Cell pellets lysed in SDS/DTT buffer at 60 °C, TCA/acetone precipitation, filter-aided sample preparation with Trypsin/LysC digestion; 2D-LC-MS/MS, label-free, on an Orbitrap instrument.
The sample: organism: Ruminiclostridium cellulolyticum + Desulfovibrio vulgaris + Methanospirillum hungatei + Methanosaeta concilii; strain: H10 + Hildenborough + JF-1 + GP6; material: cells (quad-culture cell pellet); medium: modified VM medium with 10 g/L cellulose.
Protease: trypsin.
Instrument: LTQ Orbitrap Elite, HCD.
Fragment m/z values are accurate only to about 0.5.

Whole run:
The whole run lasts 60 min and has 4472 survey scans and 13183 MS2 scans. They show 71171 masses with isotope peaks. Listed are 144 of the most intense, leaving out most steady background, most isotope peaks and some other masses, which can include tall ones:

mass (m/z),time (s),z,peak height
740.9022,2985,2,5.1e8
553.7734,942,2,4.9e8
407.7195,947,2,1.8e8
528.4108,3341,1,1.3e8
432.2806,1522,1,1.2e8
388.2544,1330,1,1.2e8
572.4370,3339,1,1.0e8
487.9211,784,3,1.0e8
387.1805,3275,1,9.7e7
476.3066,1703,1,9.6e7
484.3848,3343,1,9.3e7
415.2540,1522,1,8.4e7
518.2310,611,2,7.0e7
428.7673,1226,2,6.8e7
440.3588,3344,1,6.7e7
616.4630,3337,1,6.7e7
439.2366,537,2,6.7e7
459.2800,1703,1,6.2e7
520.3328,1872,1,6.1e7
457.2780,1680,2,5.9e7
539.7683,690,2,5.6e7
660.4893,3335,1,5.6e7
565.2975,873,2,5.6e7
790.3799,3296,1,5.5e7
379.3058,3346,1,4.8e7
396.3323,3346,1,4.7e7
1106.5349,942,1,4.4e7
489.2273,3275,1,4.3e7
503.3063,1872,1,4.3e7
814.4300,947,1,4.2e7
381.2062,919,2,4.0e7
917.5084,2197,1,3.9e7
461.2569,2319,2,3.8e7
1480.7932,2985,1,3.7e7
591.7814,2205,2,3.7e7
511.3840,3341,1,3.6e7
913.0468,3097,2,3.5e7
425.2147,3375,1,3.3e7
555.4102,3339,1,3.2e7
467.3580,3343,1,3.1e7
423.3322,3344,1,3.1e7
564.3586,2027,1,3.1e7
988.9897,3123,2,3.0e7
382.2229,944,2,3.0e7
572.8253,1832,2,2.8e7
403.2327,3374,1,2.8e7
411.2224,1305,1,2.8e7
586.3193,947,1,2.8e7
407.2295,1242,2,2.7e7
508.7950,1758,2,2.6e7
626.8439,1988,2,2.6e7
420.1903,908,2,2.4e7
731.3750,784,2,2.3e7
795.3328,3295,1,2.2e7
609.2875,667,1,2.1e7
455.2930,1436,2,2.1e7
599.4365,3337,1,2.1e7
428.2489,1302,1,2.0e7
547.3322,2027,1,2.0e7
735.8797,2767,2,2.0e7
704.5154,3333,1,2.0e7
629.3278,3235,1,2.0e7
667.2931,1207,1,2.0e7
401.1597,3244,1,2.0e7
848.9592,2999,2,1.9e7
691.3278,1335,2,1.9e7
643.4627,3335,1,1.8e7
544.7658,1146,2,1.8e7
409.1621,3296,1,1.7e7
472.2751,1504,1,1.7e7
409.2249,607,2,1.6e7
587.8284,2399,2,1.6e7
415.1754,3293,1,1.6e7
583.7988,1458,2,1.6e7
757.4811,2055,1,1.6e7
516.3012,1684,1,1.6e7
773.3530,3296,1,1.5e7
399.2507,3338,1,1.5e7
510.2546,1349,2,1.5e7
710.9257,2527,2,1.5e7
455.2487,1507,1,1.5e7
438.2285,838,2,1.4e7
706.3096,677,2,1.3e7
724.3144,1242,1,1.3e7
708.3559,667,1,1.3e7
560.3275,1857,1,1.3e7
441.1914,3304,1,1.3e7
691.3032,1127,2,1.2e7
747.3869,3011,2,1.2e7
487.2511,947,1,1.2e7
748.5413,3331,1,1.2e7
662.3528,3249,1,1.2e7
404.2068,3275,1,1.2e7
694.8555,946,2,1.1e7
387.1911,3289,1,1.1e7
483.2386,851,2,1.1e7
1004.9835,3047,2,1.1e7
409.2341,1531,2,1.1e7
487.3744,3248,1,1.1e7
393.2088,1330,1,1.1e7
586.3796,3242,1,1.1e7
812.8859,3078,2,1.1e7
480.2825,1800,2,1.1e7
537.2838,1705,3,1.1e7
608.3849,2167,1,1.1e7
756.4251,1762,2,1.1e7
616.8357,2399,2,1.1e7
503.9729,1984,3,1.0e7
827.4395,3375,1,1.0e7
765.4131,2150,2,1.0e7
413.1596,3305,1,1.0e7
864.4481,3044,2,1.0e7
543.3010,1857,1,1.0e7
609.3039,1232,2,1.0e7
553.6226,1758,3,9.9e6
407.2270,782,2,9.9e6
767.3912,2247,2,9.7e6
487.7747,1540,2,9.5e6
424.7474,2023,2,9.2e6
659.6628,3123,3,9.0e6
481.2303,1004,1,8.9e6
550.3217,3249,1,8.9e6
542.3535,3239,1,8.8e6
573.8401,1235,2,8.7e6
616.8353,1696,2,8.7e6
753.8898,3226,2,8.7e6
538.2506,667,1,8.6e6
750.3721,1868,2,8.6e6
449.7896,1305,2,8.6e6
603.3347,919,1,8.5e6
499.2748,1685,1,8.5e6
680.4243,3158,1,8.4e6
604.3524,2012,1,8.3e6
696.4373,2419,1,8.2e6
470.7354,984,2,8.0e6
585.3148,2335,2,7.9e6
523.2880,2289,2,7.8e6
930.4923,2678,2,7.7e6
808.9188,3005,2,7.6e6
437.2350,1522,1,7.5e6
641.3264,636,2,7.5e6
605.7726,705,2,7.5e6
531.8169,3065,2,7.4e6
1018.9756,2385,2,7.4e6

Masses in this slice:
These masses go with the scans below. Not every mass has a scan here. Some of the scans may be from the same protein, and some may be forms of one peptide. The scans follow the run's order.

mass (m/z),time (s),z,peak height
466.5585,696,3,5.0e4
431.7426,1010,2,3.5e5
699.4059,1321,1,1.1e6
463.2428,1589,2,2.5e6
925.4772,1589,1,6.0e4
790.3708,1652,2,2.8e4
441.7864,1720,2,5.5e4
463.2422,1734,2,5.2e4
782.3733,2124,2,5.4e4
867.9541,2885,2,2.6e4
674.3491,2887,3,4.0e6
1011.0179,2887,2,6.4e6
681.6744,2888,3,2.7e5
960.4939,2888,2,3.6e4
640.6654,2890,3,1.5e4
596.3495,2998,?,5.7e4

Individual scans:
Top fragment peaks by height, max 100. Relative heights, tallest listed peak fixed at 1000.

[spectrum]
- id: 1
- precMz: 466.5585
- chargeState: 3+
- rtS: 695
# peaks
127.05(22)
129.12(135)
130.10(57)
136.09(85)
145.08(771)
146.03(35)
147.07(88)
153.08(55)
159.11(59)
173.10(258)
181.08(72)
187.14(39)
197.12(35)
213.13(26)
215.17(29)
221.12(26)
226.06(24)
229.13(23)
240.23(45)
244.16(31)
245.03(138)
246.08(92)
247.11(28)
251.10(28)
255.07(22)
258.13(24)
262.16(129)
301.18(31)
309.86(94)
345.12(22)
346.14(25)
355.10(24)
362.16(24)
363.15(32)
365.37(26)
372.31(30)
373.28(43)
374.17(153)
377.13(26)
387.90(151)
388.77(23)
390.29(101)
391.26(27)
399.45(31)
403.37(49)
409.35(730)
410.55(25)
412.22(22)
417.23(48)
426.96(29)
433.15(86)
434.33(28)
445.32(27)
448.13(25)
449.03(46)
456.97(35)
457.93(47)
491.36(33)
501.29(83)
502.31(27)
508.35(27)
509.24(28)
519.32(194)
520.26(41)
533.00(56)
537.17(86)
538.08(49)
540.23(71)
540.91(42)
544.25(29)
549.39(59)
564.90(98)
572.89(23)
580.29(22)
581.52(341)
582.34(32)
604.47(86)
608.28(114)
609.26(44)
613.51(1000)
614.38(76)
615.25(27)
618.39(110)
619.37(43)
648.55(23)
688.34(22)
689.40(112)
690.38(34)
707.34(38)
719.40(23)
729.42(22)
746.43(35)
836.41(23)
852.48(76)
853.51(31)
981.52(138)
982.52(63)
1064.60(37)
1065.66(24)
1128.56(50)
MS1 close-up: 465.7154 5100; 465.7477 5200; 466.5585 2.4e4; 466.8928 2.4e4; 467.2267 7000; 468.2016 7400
Putative IDs:
- TAPM(+15.99)EYAVEKDK (high)
Protein: Peptidase C39-like domain-containing protein (Ccel_2796, B8I7M2)
Explained peaks:
y1-H2O 129.12
Y immonium 136.09
a2 145.08
y1 147.07
b2 173.10
y2-H2O 244.16
y2 262.16
y5^2+ 309.86
y3 390.29
y3 M+1 391.26
y10^3+ 409.35
b4 417.23
y11^3+ 433.15
y8^2+ 491.36
y4-H2O 501.29
y4 519.32
y4 M+1 520.26
y9^2+ 564.90
y10-H2O^2+ 604.47
y10^2+ 613.51
y5 618.39
y5 M+1 619.37
y6 689.40
y6 M+1 690.38
y7 852.48
y7 M+1 853.51
y8 981.52
y8 M+1 982.52
y9 1128.56

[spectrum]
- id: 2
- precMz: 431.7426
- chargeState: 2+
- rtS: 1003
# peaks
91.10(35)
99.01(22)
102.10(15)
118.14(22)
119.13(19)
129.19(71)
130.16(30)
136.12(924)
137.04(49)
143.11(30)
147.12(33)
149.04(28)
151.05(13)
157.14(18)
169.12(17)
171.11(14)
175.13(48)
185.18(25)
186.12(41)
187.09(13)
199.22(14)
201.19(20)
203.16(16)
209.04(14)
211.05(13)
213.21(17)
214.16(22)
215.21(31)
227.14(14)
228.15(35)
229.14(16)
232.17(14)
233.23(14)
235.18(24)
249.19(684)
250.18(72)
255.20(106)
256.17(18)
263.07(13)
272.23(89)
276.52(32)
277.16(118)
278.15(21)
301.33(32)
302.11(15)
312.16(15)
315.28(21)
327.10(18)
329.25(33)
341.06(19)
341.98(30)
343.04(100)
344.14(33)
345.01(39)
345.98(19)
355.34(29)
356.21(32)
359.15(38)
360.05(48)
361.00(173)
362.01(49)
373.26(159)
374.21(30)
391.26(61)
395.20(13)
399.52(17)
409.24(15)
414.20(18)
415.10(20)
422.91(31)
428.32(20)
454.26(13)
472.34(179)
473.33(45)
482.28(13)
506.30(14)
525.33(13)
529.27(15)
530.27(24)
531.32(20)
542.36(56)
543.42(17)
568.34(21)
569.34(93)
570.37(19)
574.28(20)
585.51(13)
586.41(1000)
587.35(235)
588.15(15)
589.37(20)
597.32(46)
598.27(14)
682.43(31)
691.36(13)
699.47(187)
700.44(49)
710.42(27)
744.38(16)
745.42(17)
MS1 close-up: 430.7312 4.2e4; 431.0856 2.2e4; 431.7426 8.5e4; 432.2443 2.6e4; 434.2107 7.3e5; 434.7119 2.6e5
Putative IDs:
- YLNVTPR (high)
Protein: Peptidase C39-like domain-containing protein (Ccel_2796, B8I7M2)
Explained peaks:
y1 175.13
a2 249.19
y2-NH3 255.20
y2 272.23
b2 277.16
y3-H2O 355.34
y3-NH3 356.21
y3 or b3-H2O 373.26
b3 391.26
y4 472.34
y5-H2O 568.34
y5-NH3 569.34
y5-NH3 M+1 570.37
b5-NH3 574.28
y5 586.41
y5 M+1 587.35
y6-NH3 682.43
y6 699.47
y6 M+1 700.44

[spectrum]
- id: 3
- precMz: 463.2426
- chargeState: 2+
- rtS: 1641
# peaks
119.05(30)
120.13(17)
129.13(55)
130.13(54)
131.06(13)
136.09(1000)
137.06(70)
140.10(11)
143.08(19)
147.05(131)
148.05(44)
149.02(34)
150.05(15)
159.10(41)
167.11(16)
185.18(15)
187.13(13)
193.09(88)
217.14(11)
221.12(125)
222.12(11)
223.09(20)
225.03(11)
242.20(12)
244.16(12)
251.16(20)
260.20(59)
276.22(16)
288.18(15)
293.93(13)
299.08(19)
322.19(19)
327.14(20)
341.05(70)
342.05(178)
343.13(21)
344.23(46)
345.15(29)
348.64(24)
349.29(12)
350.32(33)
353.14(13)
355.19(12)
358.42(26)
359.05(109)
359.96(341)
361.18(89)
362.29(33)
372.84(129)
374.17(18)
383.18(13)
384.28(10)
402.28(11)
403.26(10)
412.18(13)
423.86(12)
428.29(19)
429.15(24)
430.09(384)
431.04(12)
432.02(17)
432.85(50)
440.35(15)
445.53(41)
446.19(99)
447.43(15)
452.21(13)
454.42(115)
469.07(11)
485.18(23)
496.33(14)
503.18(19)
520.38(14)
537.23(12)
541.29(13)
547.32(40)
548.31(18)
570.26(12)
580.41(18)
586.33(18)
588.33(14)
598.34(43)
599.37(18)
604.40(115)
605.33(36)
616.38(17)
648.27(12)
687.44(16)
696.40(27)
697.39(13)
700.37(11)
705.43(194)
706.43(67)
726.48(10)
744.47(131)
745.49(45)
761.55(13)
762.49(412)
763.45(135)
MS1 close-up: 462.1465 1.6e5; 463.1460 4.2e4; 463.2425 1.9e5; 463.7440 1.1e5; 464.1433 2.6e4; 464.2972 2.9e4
Putative IDs:
- YGTGWTLK (high)
Protein: Peptidase C39-like domain-containing protein (Ccel_2796, B8I7M2)
Explained peaks:
y1-H2O 129.13
y1 147.05
W immonium 159.10
a2 193.09
b2 221.12
y2 260.20
y7-H2O^2+ 372.84
p-H2O^2+ 454.42
y5 604.40
y5 M+1 605.33
y6 705.43
y6 M+1 706.43
y7-H2O 744.47
y7 762.49
y7 M+1 763.45

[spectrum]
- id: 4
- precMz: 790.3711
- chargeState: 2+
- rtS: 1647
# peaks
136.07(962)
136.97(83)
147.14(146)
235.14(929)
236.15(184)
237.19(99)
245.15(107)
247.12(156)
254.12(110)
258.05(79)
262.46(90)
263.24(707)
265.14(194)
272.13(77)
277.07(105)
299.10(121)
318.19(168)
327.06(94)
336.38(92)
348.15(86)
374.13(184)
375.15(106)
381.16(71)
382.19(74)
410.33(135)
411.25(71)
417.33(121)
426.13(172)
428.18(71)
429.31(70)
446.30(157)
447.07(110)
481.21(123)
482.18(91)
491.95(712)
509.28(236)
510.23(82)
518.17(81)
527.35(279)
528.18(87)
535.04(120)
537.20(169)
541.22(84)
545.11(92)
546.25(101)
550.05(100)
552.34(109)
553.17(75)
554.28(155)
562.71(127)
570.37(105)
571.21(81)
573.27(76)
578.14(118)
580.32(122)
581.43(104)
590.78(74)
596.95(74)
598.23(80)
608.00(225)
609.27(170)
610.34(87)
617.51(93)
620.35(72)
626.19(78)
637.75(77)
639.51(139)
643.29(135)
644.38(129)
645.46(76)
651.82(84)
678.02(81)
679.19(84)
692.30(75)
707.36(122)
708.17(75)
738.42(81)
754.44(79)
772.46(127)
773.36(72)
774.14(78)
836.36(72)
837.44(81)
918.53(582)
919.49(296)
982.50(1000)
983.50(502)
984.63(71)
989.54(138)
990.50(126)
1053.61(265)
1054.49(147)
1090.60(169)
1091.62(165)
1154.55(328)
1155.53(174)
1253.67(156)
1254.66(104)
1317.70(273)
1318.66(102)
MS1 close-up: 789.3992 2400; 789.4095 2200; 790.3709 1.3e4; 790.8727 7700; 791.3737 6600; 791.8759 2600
Putative IDs:
- VYYTAPM(+15.99)EYAVEK (high)
Protein: Peptidase C39-like domain-containing protein (Ccel_2796, B8I7M2)
Explained peaks:
Y immonium 136.07
y1 147.14
a2 235.14
b2-H2O 245.15
y2-H2O 258.05
b2 263.24
b3 426.13
y4-H2O 428.18
y4 446.30
y8^2+ 491.95
b4-H2O 509.28
b4-H2O M+1 510.23
b4 527.35
b4 M+1 528.18
a5 570.37
b5-H2O 580.32
b5 598.23
y5 609.27
y5 M+1 610.34
y6 738.42
y8 982.50
y8 M+1 983.50
y9 1053.61
y9 M+1 1054.49
y10 1154.55
y10 M+1 1155.53
y11 1317.70
y11 M+1 1318.66

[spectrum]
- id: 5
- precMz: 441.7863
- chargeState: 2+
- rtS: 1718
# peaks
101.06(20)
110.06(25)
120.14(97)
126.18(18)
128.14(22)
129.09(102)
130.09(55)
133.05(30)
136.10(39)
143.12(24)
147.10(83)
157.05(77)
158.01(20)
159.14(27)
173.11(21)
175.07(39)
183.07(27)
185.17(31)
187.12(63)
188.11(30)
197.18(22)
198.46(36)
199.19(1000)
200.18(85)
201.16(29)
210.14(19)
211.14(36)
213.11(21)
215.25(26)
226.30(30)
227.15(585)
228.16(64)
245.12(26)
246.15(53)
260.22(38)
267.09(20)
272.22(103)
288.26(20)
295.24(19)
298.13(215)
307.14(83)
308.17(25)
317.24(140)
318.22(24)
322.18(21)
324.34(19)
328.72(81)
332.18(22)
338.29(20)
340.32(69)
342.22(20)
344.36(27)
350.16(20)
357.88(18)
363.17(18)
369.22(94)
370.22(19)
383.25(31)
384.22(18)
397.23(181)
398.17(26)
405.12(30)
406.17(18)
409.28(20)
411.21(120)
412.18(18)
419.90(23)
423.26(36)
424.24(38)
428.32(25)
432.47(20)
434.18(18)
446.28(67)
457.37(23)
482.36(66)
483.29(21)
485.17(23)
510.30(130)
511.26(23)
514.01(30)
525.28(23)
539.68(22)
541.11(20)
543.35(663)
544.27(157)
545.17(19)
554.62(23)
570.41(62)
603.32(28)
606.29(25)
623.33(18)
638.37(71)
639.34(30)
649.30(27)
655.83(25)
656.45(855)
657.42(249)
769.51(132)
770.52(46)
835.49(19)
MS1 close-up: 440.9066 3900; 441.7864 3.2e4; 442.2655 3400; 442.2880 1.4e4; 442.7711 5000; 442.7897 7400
Putative IDs:
- LILPEAVK (high)
Protein: Phage major capsid protein, HK97 family (Ccel_2834, B8I828)
Explained peaks:
y1-H2O 129.09
y1 147.10
a2 199.19
b2 227.15
y2 246.15
y5^2+ 272.22
y3 317.24
b3-H2O 322.18
y6^2+ 328.72
b3 340.32
y4-H2O 428.32
y4 446.28
y5-H2O 525.28
y5 543.35
y5 M+1 544.27
y6-H2O 638.37
y6 656.45
y6 M+1 657.42
y7 769.51
y7 M+1 770.52

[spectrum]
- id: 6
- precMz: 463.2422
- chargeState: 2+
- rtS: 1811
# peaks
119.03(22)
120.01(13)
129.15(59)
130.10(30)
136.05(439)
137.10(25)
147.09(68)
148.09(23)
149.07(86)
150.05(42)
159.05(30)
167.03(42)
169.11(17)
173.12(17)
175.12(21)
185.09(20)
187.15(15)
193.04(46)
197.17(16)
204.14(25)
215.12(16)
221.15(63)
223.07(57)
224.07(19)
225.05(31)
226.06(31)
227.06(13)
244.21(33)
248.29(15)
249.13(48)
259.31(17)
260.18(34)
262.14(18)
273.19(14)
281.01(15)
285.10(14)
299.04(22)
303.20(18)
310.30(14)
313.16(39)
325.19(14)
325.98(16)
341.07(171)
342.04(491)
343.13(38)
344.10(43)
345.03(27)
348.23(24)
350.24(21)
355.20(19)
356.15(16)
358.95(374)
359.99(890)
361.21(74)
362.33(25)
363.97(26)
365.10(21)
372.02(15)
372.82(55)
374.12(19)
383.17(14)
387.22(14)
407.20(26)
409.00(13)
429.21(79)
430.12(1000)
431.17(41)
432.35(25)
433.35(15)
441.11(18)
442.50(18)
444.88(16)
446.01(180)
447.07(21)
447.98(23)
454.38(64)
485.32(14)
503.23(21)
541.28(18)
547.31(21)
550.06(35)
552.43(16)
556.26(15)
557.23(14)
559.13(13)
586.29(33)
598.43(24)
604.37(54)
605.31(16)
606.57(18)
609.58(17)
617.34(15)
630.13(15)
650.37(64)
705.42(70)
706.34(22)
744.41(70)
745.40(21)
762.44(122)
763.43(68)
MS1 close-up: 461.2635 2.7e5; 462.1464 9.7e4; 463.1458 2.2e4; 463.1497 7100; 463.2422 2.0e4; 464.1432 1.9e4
Same precursor as scan 3, but 3 min later. Shared peaks include scan 3's b2, y1, y2, y5, y6 and y7.
Putative IDs:
- YGTGWTLK (high)
Protein: Peptidase C39-like domain-containing protein (Ccel_2796, B8I7M2)
Explained peaks:
y1-H2O 129.15
y1 147.09
W immonium 159.05
a2 193.04
b2 221.15
y2 260.18
y5 604.37
y5 M+1 605.31
y6 705.42
y6 M+1 706.34
y7-H2O 744.41
y7 762.44
y7 M+1 763.43

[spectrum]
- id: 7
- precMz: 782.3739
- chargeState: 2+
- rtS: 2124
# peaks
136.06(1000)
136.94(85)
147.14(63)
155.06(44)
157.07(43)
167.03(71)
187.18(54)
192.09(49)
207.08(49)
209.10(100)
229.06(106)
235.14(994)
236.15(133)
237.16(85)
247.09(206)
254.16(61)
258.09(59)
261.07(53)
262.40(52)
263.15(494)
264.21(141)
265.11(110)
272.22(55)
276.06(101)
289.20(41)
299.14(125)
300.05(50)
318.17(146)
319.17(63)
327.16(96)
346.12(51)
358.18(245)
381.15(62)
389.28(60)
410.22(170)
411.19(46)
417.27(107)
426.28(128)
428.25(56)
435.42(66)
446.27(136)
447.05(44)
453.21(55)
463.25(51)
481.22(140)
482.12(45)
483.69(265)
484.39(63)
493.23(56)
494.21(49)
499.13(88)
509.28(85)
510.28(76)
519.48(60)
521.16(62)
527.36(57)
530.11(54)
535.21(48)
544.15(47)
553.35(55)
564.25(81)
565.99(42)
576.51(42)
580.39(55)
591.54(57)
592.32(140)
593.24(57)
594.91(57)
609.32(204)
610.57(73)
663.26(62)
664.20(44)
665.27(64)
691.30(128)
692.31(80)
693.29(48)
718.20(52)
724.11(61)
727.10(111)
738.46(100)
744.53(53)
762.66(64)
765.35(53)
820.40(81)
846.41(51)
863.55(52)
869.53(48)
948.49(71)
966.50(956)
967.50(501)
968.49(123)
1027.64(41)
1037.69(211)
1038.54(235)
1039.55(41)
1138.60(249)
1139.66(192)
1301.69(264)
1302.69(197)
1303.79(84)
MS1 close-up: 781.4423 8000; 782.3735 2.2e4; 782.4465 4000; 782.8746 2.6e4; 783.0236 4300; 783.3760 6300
Against scan 4, the neutral mass is about 15.99 Da lighter. The peaks in common include that scan's b2, b3, b4, y1, y4, y5 and y6. Moved by the same mass, divided by the ion's charge: that scan's y8 to 966.50, y8^2+ to 483.69, y10 to 1138.60, y11 to 1301.69.
Putative IDs:
- VYYTAPMEYAVEK (high)
Protein: Peptidase C39-like domain-containing protein (Ccel_2796, B8I7M2)
Explained peaks:
Y immonium 136.06
y1 147.14
a2 235.14
y2-H2O 258.09
b2 263.15
y2 276.06
y3-NH3 358.18
b3 426.28
y4-H2O 428.25
y4 446.27
y8^2+ 483.69
b4-H2O 509.28
b4 527.36
b5-H2O 580.39
y5-NH3 592.32
y5-NH3 M+1 593.24
y5 609.32
y6 738.46
y7 869.53
y8-H2O 948.49
y8 966.50
y8 M+1 967.50
y10 1138.60
y10 M+1 1139.66
y11 1301.69
y11 M+1 1302.69

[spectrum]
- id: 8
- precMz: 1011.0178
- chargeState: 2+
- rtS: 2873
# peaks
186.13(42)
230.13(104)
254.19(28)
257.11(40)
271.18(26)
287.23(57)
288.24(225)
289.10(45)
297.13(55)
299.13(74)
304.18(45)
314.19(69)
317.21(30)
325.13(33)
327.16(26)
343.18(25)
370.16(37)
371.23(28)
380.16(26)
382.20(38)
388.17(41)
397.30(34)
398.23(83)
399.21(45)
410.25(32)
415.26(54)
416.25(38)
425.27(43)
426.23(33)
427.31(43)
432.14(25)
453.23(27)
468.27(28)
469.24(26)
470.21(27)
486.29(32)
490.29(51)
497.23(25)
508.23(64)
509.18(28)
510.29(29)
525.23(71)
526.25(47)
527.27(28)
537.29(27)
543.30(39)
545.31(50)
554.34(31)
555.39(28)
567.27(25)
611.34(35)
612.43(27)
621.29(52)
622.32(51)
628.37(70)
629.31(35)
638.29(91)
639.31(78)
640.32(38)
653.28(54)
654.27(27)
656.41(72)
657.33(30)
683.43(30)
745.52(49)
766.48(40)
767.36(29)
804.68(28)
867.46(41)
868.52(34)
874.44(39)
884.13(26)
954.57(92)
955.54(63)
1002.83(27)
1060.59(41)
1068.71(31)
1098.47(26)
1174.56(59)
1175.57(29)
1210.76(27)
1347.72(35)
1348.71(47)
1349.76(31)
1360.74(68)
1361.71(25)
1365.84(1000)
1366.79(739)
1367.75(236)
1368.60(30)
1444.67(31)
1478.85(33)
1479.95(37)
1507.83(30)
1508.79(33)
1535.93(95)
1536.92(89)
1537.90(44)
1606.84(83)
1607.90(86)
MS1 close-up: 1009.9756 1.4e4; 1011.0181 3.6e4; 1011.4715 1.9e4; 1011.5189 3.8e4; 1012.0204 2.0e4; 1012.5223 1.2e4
Putative IDs:
- TQGQAGIPSNISTLYSDIR (high)
Protein: Peptidase C39-like domain-containing protein (Ccel_2796, B8I7M2)
Explained peaks:
b2 230.13
b3 287.23
y2 288.24
b4-H2O 397.30
b4-NH3 398.23
b4 415.26
b5-H2O 468.27
b5 486.29
y4 490.29
b6 543.30
a7 628.37
b7-H2O 638.29
b7 656.41
b7 M+1 657.33
y12^2+ 683.43
y6 766.48
y7 867.46
y8 or b10 954.57
y12-H2O 1347.72
y12-NH3 1348.71
y12-NH3 M+1 1349.76
y12 1365.84
y12 M+1 1366.79
y13 1478.85
y13 M+1 1479.95
y14 1535.93
y14 M+1 1536.92
y15 1606.84
y15 M+1 1607.90

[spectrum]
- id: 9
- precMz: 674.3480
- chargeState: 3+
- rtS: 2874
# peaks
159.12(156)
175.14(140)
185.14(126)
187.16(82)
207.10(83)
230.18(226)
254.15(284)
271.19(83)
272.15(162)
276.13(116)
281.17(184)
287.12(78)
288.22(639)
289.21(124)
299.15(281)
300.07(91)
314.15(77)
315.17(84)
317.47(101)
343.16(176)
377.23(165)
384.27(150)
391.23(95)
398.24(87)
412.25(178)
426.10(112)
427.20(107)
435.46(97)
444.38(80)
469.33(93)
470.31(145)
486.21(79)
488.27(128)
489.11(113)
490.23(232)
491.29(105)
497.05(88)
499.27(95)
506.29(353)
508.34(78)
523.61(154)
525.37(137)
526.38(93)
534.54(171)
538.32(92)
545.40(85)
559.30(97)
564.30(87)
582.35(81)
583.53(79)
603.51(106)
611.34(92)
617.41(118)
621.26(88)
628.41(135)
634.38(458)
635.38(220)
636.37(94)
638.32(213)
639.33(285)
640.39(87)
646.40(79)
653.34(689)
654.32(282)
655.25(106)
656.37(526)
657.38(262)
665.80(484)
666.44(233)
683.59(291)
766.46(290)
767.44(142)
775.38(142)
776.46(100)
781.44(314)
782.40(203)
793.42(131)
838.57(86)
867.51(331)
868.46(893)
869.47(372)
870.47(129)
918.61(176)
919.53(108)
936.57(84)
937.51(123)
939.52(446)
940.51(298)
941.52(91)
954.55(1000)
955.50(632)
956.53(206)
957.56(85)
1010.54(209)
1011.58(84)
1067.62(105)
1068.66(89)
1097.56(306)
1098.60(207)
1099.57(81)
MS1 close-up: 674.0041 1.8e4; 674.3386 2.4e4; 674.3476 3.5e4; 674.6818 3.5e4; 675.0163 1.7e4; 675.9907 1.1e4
Same neutral mass as scan 8, in a different charge state and at about the same time. Recurring here: that scan's b3, b5, b7, y2, y4, y6, y7 and y12^2+.
Putative IDs:
- TQGQAGIPSNISTLYSDIR (high)
Protein: Peptidase C39-like domain-containing protein (Ccel_2796, B8I7M2)
Explained peaks:
y1 175.14
b2 230.18
y2-NH3 271.19
b3 287.12
y2 288.22
b4-NH3 398.24
b5 486.21
y4 490.23
y9^2+ or b11^2+ 534.54
b13^2+ or a7 628.41
b7-NH3 639.33
b7-NH3 M+1 640.39
y5 653.34
y5 M+1 654.32
b7 656.37
b7 M+1 657.38
y12^2+ 683.59
y6 766.46
y6 M+1 767.44
y7 867.51
y8-NH3 or b10-NH3 937.51
y8 or b10 954.55
y9 or b11 1067.62

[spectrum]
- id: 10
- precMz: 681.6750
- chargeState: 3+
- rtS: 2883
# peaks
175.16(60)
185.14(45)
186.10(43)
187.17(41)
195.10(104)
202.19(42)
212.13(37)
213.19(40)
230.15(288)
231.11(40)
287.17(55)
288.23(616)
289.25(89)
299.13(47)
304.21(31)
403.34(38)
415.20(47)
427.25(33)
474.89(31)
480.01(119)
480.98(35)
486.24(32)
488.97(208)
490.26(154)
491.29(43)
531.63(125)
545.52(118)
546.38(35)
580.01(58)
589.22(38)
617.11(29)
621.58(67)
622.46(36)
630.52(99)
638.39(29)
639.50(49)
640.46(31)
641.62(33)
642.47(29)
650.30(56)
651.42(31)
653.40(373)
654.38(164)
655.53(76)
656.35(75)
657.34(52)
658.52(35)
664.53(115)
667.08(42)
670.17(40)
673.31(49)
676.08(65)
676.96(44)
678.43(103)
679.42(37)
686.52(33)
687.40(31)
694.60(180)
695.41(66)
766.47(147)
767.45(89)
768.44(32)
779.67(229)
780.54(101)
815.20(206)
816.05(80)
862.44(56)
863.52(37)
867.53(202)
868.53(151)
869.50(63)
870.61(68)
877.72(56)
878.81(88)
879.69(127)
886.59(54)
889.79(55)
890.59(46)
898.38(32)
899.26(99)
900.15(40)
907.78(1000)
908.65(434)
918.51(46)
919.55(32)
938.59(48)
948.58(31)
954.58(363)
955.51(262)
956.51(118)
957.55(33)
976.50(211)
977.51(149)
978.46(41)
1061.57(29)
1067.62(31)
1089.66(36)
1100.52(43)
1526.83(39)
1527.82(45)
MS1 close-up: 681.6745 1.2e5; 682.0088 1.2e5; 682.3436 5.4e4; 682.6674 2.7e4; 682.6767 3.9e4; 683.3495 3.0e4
Putative IDs: unidentified

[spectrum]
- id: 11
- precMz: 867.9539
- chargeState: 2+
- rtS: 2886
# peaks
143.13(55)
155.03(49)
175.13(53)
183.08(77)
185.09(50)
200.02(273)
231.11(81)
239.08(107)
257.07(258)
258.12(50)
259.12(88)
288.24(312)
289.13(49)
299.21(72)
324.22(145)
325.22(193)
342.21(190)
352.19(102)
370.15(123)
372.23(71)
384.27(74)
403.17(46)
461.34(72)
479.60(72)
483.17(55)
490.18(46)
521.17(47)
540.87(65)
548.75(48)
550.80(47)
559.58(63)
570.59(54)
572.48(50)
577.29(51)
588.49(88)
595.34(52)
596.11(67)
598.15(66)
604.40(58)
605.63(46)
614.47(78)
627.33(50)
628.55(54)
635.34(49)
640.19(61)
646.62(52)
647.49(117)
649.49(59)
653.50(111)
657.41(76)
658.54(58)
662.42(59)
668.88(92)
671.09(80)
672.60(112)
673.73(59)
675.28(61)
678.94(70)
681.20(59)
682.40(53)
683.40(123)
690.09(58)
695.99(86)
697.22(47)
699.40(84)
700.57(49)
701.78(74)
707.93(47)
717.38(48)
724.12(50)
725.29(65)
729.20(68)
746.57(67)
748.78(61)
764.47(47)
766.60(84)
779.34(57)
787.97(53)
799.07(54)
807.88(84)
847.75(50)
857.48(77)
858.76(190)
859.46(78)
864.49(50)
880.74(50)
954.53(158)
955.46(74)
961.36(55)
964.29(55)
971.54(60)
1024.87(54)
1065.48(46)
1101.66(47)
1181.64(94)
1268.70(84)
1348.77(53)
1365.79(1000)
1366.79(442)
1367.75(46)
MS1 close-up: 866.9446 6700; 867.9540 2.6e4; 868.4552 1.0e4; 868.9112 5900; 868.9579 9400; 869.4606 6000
Relative to scan 8, the neutral mass is about 286.13 Da lighter. Shared peaks include that scan's y2, y4, y6, y12 and y12^2+. Moved by the same mass: scan 8's b5 to 200.02 (b2 here), b6 to 257.07 (b3 here), b7 to 370.15 (b4 here).
Putative IDs:
- QAGIPSNISTLYSDIR (high)
Protein: Peptidase C39-like domain-containing protein (Ccel_2796, B8I7M2)
Explained peaks:
y1 175.13
b2-NH3 183.08
b2 200.02
b3-H2O 239.08
b3 257.07
y2 288.24
a4 342.21
b4-H2O 352.19
b4 370.15
y3 403.17
y4 490.18
y5 653.50
y12^2+ 683.40
b8-NH3 764.47
y6 766.60
p-H2O^2+ 858.76
y8 954.53
y8 M+1 955.46
y10 1181.64
y11 1268.70
y12-NH3 1348.77
y12 1365.79
y12 M+1 1366.79

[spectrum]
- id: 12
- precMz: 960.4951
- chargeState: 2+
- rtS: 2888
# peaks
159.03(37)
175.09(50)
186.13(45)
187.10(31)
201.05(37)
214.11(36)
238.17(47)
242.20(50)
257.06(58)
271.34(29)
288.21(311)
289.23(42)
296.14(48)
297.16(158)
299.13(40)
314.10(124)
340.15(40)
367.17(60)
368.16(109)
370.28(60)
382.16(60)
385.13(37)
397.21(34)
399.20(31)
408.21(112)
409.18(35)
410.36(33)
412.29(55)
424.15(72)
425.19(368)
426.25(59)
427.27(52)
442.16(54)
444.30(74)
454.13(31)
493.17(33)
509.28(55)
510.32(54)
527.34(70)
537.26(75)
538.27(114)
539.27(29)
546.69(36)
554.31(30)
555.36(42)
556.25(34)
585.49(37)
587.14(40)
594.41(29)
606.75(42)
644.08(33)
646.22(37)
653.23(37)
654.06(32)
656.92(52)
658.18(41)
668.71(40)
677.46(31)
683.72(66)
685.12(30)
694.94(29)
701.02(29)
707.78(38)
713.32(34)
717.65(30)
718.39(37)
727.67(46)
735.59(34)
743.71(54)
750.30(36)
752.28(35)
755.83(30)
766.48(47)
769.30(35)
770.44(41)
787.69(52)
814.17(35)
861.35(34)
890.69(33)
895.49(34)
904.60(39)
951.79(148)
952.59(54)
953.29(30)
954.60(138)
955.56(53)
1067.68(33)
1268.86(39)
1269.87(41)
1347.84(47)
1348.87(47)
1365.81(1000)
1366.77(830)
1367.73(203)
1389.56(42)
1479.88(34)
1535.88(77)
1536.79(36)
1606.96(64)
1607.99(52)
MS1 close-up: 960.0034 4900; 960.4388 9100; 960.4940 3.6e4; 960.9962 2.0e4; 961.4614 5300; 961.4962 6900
Against scan 8, the neutral mass is about 101.05 Da lighter. The two peak together, so the shorter may have broken off the longer in the ion source. Recurring here: scan 8's y2, y6, y12, y14 and y15. Moved by the same mass: that scan's b3 to 186.13 (b2 here), b4 to 314.10 (b3 here), b7 to 555.36 (b6 here).
Putative IDs:
- QGQAGIPSNISTLYSDIR (high)
Protein: Peptidase C39-like domain-containing protein (Ccel_2796, B8I7M2)
Explained peaks:
b2 186.13
y2-NH3 271.34
y2 288.21
b3-H2O 296.14
b3-NH3 297.16
b3 314.10
b4-H2O 367.17
b4-NH3 368.16
b5-NH3 425.19
b5-NH3 M+1 426.25
a6 527.34
b6-H2O 537.26
b6-NH3 538.27
b6-NH3 M+1 539.27
b6 555.36
y6 766.48
p-H2O^2+ 951.79
y8 954.60
y8 M+1 955.56
y9 1067.68
y12-H2O 1347.84
y12 1365.81
y12 M+1 1366.77
y14 1535.88
y14 M+1 1536.79
y15 1606.96
y15 M+1 1607.99

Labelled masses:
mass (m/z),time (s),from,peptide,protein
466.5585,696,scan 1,TAPM(+15.99)EYAVEKDK,Peptidase C39-like domain-containing protein (B8I7M2)
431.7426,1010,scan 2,YLNVTPR,Peptidase C39-like domain-containing protein (B8I7M2)
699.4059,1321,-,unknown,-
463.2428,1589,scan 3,YGTGWTLK,Peptidase C39-like domain-containing protein (B8I7M2)
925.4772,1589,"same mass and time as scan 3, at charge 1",YGTGWTLK,Peptidase C39-like domain-containing protein (B8I7M2)
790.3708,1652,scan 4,VYYTAPM(+15.99)EYAVEK,Peptidase C39-like domain-containing protein (B8I7M2)
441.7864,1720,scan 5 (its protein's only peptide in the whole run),LILPEAVK,"Phage major capsid protein, HK97 family (B8I828) (rests on one peptide)"
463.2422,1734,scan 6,YGTGWTLK,Peptidase C39-like domain-containing protein (B8I7M2)
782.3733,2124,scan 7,VYYTAPMEYAVEK,Peptidase C39-like domain-containing protein (B8I7M2)
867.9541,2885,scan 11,QAGIPSNISTLYSDIR,Peptidase C39-like domain-containing protein (B8I7M2)
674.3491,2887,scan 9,TQGQAGIPSNISTLYSDIR,Peptidase C39-like domain-containing protein (B8I7M2)
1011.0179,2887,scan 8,TQGQAGIPSNISTLYSDIR,Peptidase C39-like domain-containing protein (B8I7M2)
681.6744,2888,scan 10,unknown,-
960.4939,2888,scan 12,QGQAGIPSNISTLYSDIR,Peptidase C39-like domain-containing protein (B8I7M2)
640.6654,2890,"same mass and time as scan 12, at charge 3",QGQAGIPSNISTLYSDIR,Peptidase C39-like domain-containing protein (B8I7M2)
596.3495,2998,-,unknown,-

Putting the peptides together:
- Scans 1, 2, 3, 4, 6, 7, 8, 9, 11 and 12: 7 peptides of Peptidase C39-like domain-containing protein (Ccel_2796, B8I7M2). These scans cover residues 128-142, 217-224, 228-234 and 260-278 of its 403 residues.